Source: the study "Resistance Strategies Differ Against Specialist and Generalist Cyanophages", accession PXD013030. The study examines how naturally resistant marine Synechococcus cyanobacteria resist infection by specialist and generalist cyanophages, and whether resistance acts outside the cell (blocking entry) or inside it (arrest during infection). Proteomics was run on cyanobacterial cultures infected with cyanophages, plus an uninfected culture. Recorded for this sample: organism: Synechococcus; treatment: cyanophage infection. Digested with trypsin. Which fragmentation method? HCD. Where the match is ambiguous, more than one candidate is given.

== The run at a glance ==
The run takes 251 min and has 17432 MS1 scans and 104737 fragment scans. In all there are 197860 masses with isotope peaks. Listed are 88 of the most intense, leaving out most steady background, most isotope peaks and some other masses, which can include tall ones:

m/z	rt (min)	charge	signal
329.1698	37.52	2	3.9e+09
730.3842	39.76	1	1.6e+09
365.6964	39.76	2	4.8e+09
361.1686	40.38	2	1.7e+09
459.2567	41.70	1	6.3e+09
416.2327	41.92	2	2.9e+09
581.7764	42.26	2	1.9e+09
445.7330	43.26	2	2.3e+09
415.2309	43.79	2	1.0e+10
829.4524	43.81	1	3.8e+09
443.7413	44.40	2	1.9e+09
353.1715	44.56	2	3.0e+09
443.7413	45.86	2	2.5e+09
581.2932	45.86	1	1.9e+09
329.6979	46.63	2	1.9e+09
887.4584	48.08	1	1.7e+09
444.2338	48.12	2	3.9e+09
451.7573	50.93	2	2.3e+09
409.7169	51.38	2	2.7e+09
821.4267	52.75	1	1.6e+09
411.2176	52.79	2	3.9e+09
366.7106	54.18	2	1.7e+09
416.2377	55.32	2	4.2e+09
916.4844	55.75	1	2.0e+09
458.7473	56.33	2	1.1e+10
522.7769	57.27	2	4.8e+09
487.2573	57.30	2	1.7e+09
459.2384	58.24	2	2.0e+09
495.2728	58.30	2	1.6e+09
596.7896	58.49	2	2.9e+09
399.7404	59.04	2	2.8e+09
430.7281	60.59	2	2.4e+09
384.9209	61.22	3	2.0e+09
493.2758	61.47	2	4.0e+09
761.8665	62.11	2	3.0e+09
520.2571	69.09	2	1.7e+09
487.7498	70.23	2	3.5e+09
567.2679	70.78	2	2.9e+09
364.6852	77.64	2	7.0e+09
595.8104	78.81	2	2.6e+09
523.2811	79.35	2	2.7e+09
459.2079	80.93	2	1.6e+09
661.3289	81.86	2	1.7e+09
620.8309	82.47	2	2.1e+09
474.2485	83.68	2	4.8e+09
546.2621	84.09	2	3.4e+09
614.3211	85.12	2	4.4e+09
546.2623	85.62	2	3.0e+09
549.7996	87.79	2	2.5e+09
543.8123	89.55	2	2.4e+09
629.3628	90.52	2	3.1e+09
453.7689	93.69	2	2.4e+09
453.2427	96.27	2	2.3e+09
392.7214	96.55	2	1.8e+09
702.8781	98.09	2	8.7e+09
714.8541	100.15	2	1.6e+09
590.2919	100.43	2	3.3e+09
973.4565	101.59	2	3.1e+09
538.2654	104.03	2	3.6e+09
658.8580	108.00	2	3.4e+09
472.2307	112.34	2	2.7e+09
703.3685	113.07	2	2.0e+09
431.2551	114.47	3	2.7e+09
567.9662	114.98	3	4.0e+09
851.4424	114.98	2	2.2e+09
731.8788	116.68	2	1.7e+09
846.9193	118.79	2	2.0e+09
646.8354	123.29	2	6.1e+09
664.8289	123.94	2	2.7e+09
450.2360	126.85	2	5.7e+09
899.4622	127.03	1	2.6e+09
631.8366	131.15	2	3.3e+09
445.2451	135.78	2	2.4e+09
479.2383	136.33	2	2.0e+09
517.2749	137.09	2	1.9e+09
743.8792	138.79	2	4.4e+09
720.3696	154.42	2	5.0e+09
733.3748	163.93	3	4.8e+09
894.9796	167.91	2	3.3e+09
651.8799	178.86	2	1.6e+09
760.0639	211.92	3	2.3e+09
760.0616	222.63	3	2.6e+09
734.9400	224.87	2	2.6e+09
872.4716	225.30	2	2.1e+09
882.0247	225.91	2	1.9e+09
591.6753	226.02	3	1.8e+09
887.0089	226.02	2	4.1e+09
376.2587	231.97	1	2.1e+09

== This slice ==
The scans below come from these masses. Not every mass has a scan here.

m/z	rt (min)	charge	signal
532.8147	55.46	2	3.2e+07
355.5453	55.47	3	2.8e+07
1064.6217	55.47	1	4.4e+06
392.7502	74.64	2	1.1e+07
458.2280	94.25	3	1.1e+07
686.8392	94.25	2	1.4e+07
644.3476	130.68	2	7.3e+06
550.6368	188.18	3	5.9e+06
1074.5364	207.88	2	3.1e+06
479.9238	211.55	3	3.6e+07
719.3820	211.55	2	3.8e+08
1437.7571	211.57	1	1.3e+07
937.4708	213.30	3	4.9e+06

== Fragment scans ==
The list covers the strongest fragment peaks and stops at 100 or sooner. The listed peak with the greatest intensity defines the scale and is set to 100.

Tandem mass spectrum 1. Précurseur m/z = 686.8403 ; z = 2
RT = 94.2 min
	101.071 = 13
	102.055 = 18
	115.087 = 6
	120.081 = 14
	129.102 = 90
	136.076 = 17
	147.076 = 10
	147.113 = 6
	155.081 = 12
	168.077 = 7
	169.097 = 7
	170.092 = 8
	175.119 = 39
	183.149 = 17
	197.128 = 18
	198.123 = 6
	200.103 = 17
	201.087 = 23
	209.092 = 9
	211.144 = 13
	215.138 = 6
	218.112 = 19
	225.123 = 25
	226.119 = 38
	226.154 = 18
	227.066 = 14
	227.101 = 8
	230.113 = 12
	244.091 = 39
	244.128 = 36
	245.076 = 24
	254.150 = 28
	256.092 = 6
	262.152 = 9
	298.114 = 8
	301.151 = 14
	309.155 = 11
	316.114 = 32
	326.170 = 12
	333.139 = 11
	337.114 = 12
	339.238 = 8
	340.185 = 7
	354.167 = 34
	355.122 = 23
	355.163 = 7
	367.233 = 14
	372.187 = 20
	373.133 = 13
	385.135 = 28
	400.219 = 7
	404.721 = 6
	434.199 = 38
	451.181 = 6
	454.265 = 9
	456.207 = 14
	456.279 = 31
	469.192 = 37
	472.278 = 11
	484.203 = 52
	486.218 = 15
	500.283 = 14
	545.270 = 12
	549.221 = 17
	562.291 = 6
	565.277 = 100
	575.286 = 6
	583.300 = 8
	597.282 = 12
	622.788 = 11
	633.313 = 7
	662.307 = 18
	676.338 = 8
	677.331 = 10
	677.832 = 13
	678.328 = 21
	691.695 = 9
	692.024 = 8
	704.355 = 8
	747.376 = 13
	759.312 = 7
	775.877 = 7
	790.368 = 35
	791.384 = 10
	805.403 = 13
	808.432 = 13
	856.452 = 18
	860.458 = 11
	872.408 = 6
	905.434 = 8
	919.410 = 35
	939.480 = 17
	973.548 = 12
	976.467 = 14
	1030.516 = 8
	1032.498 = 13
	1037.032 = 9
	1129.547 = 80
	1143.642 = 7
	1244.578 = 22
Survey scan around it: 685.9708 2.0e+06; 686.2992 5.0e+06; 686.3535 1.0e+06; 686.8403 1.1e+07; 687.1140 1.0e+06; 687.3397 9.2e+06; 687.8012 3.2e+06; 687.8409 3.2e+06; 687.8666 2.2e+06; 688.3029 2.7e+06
Matched peaks:
* 565.277 = y_10++
* 1129.547 = y_10
* 175.119 = y_1
* 226.119 = b_2-H2O
* 434.199 = y_4
* 244.128 = b_2
* 790.368 = y_7
* 919.410 = y_8
* 1244.578 = y_11
* 678.328 = precursor-NH3++
* 662.307 = y_6
* 102.055 = immonium E
* 549.221 = y_5
* 939.480 = b_8
* 486.218 = int(EQID)
* 101.071 = immonium Q
* 677.832 = precursor-H2O++
* 1032.498 = y_9
* 326.170 = int(DPL)
* 622.788 = y_11++
* 791.384 = y_7 13C
* 454.265 = b_4
* 227.101 = b_2-NH3
* 583.300 = b_5
* 340.185 = int(PLE)
Proposed peptide: KDPLEQIDSGDR (0.99)

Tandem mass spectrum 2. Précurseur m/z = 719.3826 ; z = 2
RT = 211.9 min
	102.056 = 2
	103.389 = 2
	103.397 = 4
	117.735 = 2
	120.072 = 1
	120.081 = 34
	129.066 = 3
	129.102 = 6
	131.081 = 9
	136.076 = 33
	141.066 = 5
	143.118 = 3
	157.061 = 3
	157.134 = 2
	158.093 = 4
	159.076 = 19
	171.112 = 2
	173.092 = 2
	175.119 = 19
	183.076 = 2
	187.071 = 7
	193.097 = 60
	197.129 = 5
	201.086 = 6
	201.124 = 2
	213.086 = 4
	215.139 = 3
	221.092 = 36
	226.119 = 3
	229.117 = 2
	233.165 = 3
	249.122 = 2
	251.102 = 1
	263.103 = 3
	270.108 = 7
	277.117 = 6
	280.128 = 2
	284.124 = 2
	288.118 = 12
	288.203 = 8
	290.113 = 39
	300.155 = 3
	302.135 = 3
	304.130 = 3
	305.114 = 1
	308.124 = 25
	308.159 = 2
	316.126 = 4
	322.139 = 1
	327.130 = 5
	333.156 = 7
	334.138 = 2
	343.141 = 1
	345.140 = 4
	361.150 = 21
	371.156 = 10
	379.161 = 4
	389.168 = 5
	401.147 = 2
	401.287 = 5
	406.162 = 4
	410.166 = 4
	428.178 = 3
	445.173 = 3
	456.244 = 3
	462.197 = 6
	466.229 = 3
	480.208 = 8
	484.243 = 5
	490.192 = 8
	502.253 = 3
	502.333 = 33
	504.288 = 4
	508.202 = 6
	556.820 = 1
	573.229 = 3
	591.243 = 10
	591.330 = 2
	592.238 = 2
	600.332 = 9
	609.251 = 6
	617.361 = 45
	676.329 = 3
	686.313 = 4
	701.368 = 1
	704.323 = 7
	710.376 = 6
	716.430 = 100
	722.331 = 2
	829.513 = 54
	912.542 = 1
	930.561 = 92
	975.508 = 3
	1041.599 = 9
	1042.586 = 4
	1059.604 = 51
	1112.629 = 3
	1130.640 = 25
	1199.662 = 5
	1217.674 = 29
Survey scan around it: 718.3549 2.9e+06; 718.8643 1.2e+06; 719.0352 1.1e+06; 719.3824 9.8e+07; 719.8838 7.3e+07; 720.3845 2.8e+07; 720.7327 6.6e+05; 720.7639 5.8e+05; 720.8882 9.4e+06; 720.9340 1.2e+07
Matched peaks:
* 716.430 = y_6
* 930.561 = y_8
* 193.097 = a_2
* 829.513 = y_7
* 1059.604 = y_9
* 617.361 = y_5
* 290.113 = b_3-H2O
* 221.092 = b_2
* 502.333 = y_4
* 136.076 = immonium Y
* 1217.674 = y_11
* 1130.640 = y_10
* 308.124 = b_3
* 361.150 = b_4-H2O
* 159.076 = int(SA)
* 175.119 = y_1
* 288.118 = int(SAE)
* 591.243 = b_6-H2O
* 131.081 = int(SA-CO)
* 600.332 = y_5-NH3
* 1041.599 = y_9-H2O
* 288.203 = y_2
* 490.192 = b_5-H2O
* 480.208 = a_5
* 704.323 = b_7-H2O
* 270.108 = int(SAE-H2O)
* 201.086 = int(AE)
* 710.376 = precursor-H2O++
* 508.202 = b_5
* 609.251 = b_6
* 141.066 = int(SA-H2O)
* 1199.662 = y_11-H2O
* 389.168 = int(SAET)
* 401.287 = y_3
* 197.129 = int(TI-H2O)
* 379.161 = b_4
* 1042.586 = y_9-NH3
* 158.093 = y_1-NH3
* 302.135 = int(AET)
* 304.130 = int(YSA-H2O)
* 1112.629 = y_10-H2O
* 215.139 = int(TI)
* 173.092 = int(AE-CO)
* 722.331 = b_7
* 280.128 = a_3
* 183.076 = int(AE-H2O)
* 102.056 = immonium E
* 592.238 = b_6-H2O 13C
* 284.124 = int(AET-H2O)
* 556.820 = y_10-H2O++
* 322.139 = int(YSA)
* 251.102 = int(YS)
Proposed peptide: GYSAETIVDTILR (0.99)

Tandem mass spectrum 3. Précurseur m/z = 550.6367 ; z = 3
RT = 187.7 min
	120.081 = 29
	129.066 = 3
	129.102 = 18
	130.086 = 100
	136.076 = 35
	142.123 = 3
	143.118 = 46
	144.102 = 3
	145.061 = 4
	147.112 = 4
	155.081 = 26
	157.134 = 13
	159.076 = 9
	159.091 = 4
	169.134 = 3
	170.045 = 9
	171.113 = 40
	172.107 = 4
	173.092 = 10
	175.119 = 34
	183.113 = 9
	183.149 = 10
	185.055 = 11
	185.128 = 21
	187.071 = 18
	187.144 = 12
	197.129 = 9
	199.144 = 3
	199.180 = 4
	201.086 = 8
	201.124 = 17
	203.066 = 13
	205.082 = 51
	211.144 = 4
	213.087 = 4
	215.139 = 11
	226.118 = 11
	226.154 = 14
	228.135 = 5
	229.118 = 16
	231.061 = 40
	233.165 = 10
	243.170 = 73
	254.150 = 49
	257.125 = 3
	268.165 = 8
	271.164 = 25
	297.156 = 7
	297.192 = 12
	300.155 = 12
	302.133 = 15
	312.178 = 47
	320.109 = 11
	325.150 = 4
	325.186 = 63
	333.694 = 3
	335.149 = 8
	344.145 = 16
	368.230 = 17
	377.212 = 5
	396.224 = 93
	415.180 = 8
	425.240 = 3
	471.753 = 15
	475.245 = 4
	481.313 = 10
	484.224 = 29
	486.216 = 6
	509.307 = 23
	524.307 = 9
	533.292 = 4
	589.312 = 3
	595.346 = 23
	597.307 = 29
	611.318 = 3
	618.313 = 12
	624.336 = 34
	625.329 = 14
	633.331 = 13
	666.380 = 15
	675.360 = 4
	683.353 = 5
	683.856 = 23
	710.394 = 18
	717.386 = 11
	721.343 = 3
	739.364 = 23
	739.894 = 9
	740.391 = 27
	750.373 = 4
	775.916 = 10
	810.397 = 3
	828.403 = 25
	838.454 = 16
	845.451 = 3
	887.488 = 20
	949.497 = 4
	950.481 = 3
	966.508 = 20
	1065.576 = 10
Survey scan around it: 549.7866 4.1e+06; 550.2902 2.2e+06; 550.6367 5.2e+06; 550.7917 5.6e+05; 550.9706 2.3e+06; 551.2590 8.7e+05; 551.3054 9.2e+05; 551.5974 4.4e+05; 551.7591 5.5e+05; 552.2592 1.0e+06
Matched peaks:
* 312.178 = y_2
* 143.118 = a_2
* 171.113 = b_2
* 175.119 = y_1
* 597.307 = y_5
* 484.224 = y_4
* 740.391 = y_13++
* 683.856 = y_12++
* 966.508 = y_8
* 710.394 = y_6
* 838.454 = y_7
* 666.380 = b_7-H2O
* 302.133 = int(TAE)
* 633.331 = y_11++
* 300.155 = int(AEV)
* 775.916 = y_14++
* 1065.576 = y_9
* 475.245 = y_8-NH3++
* 533.292 = y_9++
Proposed peptide: VAITAEVQQLLGDHR (0.50); or VALTAEVQQLLGDHR (0.50)
These differ only by I and L, which have the same mass.

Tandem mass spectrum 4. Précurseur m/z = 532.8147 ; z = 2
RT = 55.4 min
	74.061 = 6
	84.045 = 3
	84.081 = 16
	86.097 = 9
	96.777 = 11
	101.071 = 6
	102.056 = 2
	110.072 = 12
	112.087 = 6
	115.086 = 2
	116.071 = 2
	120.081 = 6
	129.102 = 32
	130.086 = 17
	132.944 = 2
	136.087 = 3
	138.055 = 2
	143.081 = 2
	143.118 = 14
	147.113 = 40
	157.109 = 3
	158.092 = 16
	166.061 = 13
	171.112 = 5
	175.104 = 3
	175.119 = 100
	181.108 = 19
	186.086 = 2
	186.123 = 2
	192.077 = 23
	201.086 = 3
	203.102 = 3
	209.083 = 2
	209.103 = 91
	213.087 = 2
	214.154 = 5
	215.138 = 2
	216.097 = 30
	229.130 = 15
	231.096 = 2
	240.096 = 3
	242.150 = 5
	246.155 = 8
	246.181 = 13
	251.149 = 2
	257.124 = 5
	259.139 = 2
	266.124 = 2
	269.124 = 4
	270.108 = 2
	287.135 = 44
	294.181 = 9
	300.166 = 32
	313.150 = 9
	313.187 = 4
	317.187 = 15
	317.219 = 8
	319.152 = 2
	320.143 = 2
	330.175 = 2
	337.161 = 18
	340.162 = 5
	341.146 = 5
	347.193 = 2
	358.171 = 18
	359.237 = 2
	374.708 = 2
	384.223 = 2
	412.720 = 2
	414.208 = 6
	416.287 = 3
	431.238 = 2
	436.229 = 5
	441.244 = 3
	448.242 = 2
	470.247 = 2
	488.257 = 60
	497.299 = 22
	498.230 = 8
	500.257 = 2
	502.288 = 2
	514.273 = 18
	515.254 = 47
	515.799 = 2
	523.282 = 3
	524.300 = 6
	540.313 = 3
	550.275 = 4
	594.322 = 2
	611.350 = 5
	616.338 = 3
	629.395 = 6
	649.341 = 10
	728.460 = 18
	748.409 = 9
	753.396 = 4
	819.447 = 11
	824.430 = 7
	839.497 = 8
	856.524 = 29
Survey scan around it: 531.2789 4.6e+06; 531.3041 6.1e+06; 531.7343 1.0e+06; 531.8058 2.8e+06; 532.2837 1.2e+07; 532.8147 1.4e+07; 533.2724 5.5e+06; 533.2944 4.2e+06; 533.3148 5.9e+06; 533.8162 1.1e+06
Matched peaks:
* 209.103 = b_2
* 147.113 = y_1
* 129.102 = y_1-H2O
* 856.524 = y_8
* 497.299 = y_9++
* 181.108 = a_2
* 728.460 = y_7
* 337.161 = b_3
* 130.086 = y_1-NH3
* 84.081 = immonium K-NH3
* 246.181 = y_2
* 110.072 = immonium H
* 819.447 = b_8
* 649.341 = b_6
* 748.409 = b_7
* 839.497 = y_8-NH3
* 317.219 = y_3
* 629.395 = y_6
* 524.300 = precursor-NH3++
* 101.071 = immonium Q
* 436.229 = b_4
* 313.187 = int(VNV)
* 550.275 = b_5
* 441.244 = int(QVNV)
* 416.287 = y_4
* 84.045 = immonium Q-NH3
* 374.708 = b_7++
* 384.223 = int(NVVA)
* 319.152 = b_3-H2O
Proposed peptide: AHQVNVVAVK (0.99)

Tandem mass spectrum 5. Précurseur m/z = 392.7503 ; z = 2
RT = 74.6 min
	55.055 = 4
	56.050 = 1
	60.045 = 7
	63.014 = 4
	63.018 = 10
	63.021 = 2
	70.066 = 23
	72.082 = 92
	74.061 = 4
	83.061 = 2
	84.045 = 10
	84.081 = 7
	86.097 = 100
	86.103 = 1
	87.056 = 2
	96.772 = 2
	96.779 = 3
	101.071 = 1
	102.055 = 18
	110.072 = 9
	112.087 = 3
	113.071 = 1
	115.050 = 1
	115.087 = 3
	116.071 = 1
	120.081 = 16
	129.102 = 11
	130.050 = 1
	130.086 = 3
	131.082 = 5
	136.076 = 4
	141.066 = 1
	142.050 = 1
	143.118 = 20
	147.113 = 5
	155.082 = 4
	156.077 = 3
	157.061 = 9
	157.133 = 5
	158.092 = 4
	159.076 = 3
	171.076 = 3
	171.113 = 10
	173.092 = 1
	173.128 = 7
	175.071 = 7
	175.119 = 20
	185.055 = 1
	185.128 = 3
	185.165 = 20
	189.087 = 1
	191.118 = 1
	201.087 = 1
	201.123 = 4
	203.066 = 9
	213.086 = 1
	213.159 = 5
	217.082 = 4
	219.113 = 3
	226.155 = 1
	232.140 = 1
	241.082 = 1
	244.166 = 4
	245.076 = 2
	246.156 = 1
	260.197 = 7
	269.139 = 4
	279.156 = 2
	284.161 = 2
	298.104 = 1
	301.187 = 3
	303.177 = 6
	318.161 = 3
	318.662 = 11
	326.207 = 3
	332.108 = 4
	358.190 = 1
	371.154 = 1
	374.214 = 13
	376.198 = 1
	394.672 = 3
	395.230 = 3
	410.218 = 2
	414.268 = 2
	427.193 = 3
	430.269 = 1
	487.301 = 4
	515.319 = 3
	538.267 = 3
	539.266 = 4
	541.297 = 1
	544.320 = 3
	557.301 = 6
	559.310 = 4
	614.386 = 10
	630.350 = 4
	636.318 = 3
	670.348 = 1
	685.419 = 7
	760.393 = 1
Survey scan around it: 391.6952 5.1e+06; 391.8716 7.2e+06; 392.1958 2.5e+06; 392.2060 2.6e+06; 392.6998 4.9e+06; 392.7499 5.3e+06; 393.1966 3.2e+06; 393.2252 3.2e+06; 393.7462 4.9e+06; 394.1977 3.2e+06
Matched peaks:
* 86.097 = immonium L/I
* 72.082 = immonium V
* 70.066 = immonium P
* 143.118 = a_2
* 129.102 = y_1-H2O
* 614.386 = y_6
* 171.113 = b_2
* 173.128 = int(VT-CO)
* 84.081 = immonium K-NH3
* 685.419 = y_7
* 147.113 = y_1
* 201.123 = int(VT)
* 244.166 = y_2
* 74.061 = immonium T
* 155.082 = int(GP)
* 301.187 = y_3
* 130.086 = y_1-NH3
* 515.319 = y_5
* 284.161 = y_3-NH3
* 414.268 = y_4
* 226.155 = y_2-H2O
Proposed peptide: VAVTLGPK (0.95)

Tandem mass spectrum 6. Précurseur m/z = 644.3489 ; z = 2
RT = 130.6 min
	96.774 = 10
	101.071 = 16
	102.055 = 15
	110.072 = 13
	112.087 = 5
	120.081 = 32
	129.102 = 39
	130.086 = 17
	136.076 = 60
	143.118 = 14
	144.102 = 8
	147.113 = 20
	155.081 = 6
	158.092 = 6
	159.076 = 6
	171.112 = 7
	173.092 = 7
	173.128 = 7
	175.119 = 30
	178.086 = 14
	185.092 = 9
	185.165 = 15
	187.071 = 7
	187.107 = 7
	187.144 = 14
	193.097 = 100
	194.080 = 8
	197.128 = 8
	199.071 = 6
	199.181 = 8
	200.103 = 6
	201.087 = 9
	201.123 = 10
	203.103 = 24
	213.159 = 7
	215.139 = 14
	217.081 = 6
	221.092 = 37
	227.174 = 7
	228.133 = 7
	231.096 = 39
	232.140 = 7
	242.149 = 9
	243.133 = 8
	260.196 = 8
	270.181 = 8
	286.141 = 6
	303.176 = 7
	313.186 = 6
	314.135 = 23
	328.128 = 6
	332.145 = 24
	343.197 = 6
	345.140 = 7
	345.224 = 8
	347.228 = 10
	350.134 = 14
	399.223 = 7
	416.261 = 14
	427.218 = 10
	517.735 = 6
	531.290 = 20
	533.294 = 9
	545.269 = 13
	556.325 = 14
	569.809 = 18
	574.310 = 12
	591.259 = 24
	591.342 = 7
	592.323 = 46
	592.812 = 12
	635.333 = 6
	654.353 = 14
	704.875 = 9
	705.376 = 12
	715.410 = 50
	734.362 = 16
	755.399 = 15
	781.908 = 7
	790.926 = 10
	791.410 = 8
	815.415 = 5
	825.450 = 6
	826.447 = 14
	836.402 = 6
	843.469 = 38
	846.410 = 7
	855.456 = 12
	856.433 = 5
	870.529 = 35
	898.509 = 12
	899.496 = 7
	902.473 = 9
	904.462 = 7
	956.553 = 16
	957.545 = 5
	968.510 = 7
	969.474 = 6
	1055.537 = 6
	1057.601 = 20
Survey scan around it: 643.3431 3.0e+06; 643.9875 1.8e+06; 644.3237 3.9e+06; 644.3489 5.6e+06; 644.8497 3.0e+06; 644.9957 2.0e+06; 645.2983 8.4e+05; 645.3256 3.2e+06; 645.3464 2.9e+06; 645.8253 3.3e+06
Matched peaks:
* 715.410 = y_7
* 231.096 = b_2
* 843.469 = y_8
* 175.119 = y_1
* 203.103 = a_2
* 332.145 = b_3
* 314.135 = b_3-H2O
* 1057.601 = y_10
* 531.290 = y_5
* 956.553 = y_9
* 101.071 = immonium Q
* 102.055 = immonium E
* 416.261 = y_4
* 826.447 = y_8-NH3
* 427.218 = b_4-H2O
* 242.149 = int(LAG)
* 232.140 = y_2
* 303.176 = y_3
* 343.197 = int(TLQ)
* 158.092 = y_1-NH3
* 313.186 = int(LQA)
* 112.087 = immonium R-NH3
* 957.545 = y_9 13C
Proposed peptide: TETLQAIDLAGR (0.99)

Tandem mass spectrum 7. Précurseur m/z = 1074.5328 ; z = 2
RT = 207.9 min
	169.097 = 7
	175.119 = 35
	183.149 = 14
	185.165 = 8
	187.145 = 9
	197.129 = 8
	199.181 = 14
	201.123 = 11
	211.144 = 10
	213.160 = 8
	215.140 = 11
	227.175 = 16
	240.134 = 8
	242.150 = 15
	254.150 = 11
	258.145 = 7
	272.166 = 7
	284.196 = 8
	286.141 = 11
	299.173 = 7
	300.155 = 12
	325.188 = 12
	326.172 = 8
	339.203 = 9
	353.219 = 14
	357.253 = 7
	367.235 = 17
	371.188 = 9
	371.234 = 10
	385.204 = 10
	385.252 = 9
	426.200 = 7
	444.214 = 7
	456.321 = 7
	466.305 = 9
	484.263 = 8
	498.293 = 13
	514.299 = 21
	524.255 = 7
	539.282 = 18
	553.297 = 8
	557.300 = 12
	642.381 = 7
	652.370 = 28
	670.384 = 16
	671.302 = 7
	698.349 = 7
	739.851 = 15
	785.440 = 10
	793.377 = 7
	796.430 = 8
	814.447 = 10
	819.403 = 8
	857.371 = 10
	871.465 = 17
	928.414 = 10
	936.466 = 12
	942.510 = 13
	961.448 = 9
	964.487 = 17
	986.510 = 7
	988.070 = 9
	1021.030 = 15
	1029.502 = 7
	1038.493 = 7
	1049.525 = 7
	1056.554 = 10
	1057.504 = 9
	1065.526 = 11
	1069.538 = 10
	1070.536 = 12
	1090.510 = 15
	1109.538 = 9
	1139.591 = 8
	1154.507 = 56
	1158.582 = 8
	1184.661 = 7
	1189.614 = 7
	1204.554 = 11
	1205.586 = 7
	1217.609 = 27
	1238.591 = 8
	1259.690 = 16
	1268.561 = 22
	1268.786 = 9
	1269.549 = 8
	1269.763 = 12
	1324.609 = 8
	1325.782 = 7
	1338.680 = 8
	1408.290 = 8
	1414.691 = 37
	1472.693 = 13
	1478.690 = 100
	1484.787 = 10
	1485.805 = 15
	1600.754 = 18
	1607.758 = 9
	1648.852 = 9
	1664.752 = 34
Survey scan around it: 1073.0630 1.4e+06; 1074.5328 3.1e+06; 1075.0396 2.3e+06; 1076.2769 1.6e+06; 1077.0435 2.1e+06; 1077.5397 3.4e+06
Matched peaks:
* 1478.690 = y_11
* 1154.507 = y_8
* 1414.691 = y_11-CH4SO
* 175.119 = y_1
* 1664.752 = y_13
* 652.370 = b_7-H2O
* 1268.561 = y_9
* 1600.754 = y_13-CH4SO
* 367.235 = b_4-H2O
* 670.384 = b_7
* 227.175 = b_2
* 739.851 = y_11++
* 1090.510 = y_8-CH4SO
* 199.181 = a_2
* 325.188 = int(PIN)
* 1204.554 = y_9-CH4SO
* 286.141 = int(VGE)
* 1065.526 = precursor-H2O++
* 371.234 = int(LGTV)
* 928.414 = y_6
* 857.371 = y_5
* 961.448 = y_16++
* 466.305 = b_5-H2O
* 1607.758 = y_12
* 385.252 = b_4
* 1269.549 = y_9 13C
* 284.196 = b_3
* 240.134 = int(GTV-H2O)
* 357.253 = a_4
* 258.145 = int(GTV)
* 524.255 = y_3
* 642.381 = a_7
* 793.377 = y_5-CH4SO
* 671.302 = y_4
Proposed peptide: LLGTVGEPINPEAWM(ox)WYR (0.50); or ILGTVGEPINPEAWM(ox)WYR (0.50)
These differ only by I and L, which have the same mass.

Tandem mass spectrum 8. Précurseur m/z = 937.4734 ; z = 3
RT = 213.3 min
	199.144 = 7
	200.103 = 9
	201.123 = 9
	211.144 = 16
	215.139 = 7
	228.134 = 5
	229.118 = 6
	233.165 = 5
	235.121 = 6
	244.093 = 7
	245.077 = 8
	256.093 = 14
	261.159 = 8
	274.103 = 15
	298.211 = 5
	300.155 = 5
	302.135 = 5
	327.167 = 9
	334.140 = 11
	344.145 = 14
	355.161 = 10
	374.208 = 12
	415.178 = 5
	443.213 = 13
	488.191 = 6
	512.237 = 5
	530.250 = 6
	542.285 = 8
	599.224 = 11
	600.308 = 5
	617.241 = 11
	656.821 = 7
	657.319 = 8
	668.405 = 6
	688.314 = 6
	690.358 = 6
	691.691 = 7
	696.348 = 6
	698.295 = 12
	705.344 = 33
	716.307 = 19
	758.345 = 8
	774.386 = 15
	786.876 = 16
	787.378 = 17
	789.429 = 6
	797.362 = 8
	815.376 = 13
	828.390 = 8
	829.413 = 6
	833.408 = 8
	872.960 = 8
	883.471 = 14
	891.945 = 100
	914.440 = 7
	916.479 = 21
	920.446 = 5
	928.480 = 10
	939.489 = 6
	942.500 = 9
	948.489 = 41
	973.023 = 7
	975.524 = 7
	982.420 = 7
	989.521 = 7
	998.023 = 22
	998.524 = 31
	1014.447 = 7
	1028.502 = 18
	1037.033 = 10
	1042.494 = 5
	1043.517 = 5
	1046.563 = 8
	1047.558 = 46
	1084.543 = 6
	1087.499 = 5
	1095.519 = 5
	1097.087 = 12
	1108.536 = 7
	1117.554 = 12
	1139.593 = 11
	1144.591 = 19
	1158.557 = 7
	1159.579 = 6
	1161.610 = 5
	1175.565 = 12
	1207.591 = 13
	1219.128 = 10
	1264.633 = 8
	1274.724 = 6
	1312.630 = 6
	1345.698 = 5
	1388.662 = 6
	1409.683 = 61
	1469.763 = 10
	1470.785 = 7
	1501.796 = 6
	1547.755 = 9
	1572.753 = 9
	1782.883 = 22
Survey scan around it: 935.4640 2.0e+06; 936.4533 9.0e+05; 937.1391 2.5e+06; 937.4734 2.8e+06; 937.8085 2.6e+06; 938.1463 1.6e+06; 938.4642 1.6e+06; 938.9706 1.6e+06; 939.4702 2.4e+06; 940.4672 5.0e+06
Matched peaks:
* 891.945 = b_16++
* 1409.683 = y_13
* 1047.558 = y_19++
* 948.489 = y_17++
* 705.344 = y_13++
* 998.524 = y_18++ 13C
* 998.023 = y_18++
* 1782.883 = b_16
* 1028.502 = b_10
* 787.378 = y_14++ 13C
* 786.876 = y_14++
* 1175.565 = y_11
* 374.208 = int(PLY)
* 1097.087 = y_20++
* 1572.753 = y_14
* 657.319 = y_12++ 13C
* 828.390 = y_8
* 656.821 = y_12++
* 244.093 = b_3
* 1158.557 = y_11-NH3
* 1108.536 = b_11-NH3
* 989.521 = y_18-NH3++
* 1312.630 = y_12
* 939.489 = y_17-H2O++
* 696.348 = y_13-H2O++
* 1159.579 = y_11-NH3 13C
* 298.211 = int(VVV)
Proposed peptide: ADGMDQVVVLPLYPHFSISTSGSSFR (0.90)

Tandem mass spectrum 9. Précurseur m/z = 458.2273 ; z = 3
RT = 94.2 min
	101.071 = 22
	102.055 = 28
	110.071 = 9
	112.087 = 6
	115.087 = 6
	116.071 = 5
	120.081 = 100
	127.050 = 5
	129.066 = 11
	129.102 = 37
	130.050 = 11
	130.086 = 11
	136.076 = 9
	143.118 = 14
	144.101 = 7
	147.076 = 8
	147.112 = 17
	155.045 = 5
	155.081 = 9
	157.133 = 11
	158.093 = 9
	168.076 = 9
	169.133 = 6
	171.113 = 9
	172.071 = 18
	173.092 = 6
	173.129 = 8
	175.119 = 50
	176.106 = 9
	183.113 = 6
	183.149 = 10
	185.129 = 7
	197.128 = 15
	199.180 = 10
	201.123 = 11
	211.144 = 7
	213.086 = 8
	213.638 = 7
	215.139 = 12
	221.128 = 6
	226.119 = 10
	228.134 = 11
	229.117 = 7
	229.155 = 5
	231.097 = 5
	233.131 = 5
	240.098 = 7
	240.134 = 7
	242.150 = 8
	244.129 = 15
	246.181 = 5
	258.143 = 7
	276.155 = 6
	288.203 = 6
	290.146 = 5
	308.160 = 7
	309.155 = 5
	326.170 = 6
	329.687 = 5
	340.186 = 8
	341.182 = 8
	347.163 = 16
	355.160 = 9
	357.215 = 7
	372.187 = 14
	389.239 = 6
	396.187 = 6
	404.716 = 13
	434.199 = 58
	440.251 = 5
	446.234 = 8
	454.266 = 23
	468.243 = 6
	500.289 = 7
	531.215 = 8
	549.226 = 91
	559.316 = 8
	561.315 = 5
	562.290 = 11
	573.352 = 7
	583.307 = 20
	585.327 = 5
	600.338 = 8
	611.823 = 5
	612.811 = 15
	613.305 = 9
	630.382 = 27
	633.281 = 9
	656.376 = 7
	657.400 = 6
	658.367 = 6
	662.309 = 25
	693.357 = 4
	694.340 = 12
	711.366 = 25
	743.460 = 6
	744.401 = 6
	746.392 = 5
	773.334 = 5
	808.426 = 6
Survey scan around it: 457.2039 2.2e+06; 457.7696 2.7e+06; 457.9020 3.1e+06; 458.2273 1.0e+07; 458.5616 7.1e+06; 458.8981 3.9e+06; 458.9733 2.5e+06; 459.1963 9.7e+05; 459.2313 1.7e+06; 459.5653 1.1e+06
The same neutral mass as scan 1, in a different charge state and at about the same time. The peaks in common include that scan's b_2, b_4, b_5, y_1, y_4, y_5 and y_6.
Matched peaks:
* 549.226 = y_5
* 434.199 = y_4
* 175.119 = y_1
* 102.055 = immonium E
* 662.309 = y_6
* 711.366 = b_6
* 454.266 = b_4
* 101.071 = immonium Q
* 583.307 = b_5
* 347.163 = y_3
* 244.129 = b_2
* 694.340 = b_6-NH3
* 226.119 = b_2-H2O
* 158.093 = y_1-NH3
* 340.186 = int(PLE)
* 531.215 = y_5-H2O
* 341.182 = b_3
* 112.087 = immonium R-NH3
* 468.243 = int(PLEQ)
* 326.170 = int(DPL)
* 773.334 = y_7-NH3
* 290.146 = y_2
* 693.357 = b_6-H2O
Proposed peptide: KDPLEQIDSGDR (0.99)

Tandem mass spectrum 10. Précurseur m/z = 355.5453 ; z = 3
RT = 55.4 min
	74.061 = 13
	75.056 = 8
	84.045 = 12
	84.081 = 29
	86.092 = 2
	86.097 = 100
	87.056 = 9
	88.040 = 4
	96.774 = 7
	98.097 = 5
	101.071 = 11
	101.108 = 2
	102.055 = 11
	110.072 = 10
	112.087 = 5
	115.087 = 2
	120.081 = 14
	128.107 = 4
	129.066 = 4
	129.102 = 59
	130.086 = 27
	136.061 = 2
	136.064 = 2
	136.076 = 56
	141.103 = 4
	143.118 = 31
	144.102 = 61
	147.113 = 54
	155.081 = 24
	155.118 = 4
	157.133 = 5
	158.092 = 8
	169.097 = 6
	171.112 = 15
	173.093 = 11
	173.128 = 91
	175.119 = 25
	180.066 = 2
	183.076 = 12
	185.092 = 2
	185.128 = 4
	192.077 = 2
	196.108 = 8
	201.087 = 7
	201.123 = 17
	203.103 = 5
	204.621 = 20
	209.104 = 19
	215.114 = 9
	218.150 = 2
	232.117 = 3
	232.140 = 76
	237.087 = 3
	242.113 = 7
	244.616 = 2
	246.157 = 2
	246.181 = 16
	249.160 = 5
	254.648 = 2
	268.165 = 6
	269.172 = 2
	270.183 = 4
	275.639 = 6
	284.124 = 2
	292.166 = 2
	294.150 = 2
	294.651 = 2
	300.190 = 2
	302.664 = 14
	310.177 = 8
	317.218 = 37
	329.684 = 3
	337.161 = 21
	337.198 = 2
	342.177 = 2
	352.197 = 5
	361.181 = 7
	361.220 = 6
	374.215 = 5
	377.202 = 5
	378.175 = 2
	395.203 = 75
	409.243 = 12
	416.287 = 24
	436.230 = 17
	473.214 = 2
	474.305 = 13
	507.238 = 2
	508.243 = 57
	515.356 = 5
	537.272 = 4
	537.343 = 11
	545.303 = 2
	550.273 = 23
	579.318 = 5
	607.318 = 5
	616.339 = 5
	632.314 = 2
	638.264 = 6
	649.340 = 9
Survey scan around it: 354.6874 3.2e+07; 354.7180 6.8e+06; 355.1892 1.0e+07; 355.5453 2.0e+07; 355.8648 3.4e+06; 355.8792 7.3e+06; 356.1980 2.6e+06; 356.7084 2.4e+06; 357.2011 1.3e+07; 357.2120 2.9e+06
Same neutral mass as scan 4, in a different charge state and at about the same time. Shared peaks include scan 4's b_3, b_4, b_5, b_6, y_1, y_2, y_3 and y_4.
Matched peaks:
* 129.102 = y_1-H2O
* 147.113 = y_1
* 317.218 = y_3
* 84.081 = immonium K-NH3
* 130.086 = y_1-NH3
* 416.287 = y_4
* 550.273 = b_5
* 337.161 = b_3
* 209.104 = b_2
* 436.230 = b_4
* 246.181 = y_2
* 74.061 = y_1++
* 84.045 = immonium Q-NH3
* 101.071 = immonium Q
* 110.072 = immonium H
* 87.056 = immonium N
* 649.340 = b_6
* 275.639 = b_5++
* 515.356 = y_5
* 270.183 = int(VVA)
* 342.177 = int(QVN)
* 300.190 = y_3-NH3
* 632.314 = b_6-NH3
* 101.108 = immonium K
Proposed peptide: AHQVNVVAVK (0.99)

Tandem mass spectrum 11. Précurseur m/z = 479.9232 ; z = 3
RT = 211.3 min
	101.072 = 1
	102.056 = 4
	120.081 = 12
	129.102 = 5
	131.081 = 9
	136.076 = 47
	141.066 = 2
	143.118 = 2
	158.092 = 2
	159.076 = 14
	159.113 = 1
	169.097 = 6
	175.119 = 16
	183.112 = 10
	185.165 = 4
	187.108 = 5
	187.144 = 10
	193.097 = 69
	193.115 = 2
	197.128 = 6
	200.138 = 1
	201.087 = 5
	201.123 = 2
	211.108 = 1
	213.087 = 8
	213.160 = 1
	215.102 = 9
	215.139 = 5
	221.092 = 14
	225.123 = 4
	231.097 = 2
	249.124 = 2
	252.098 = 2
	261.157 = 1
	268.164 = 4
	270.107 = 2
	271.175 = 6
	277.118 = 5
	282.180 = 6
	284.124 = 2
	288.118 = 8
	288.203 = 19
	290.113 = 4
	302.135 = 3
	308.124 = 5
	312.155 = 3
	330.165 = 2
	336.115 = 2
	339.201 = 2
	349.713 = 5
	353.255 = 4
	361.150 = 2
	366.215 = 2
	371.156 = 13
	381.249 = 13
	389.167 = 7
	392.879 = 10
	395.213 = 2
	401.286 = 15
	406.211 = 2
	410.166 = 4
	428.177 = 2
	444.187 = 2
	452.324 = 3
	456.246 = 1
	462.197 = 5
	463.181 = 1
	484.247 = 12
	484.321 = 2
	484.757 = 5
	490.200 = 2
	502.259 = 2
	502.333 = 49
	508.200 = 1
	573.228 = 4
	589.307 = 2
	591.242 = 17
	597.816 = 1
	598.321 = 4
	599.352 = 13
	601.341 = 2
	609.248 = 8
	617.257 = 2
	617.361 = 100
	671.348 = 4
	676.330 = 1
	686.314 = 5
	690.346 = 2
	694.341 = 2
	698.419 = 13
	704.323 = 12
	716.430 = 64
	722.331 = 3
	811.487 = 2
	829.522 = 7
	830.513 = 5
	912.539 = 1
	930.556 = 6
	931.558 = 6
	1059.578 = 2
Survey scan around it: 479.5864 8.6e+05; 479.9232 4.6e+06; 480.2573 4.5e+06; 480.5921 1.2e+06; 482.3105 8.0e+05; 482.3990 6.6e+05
The same neutral mass as scan 2, at another charge. Recurring here: scan 2's y_1, y_2, y_3, y_4, y_5, y_6, y_7 and y_8.
Matched peaks:
* 617.361 = y_5
* 193.097 = a_2
* 716.430 = y_6
* 502.333 = y_4
* 136.076 = immonium Y
* 288.203 = y_2
* 591.242 = b_6-H2O
* 175.119 = y_1
* 401.286 = y_3
* 159.076 = int(SA)
* 221.092 = b_2
* 698.419 = y_6-H2O
* 599.352 = y_5-H2O
* 704.323 = b_7-H2O
* 187.144 = int(TI-CO)
* 215.102 = int(VD)
* 131.081 = int(SA-CO)
* 609.248 = b_6
* 288.118 = int(SAE)
* 213.087 = int(ET-H2O)
* 829.522 = y_7
* 389.167 = int(SAET)
* 271.175 = y_2-NH3
* 931.558 = y_8 13C
* 930.556 = y_8
* 197.128 = int(TI-H2O)
* 215.139 = int(TI)
* 201.087 = int(AE)
* 308.124 = b_3
* 187.108 = int(VD-CO)
* 349.713 = y_6-H2O++
* 830.513 = y_7 13C
* 290.113 = b_3-H2O
* 102.056 = immonium E
* 185.165 = int(IV-CO)
* 302.135 = int(AET)
* 722.331 = b_7
* 312.155 = int(DTI-H2O)
* 490.200 = b_5-H2O
* 231.097 = int(ET)
* 361.150 = b_4-H2O
* 158.092 = y_1-NH3
* 141.066 = int(SA-H2O)
* 284.124 = int(AET-H2O)
* 270.107 = int(SAE-H2O)
* 484.321 = y_4-H2O
* 694.341 = a_7
* 330.165 = int(DTI)
* 508.200 = b_5
* 912.539 = y_8-H2O
* 213.160 = int(IV)
Proposed peptide: GYSAETIVDTILR (0.99)

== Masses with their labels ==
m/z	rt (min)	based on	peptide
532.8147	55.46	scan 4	AHQVNVVAVK
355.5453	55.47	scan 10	AHQVNVVAVK
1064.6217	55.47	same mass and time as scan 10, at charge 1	AHQVNVVAVK
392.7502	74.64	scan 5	VAVTLGPK
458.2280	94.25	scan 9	KDPLEQIDSGDR
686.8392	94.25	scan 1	KDPLEQIDSGDR
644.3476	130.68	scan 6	TETLQAIDLAGR
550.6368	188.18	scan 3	VAITAEVQQLLGDHR (I or L uncertain)
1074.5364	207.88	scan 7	LLGTVGEPINPEAWM(ox)WYR (I or L uncertain)
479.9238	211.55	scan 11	GYSAETIVDTILR
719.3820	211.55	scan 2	GYSAETIVDTILR
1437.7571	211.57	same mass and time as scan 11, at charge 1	GYSAETIVDTILR
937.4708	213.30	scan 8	ADGMDQVVVLPLYPHFSISTSGSSFR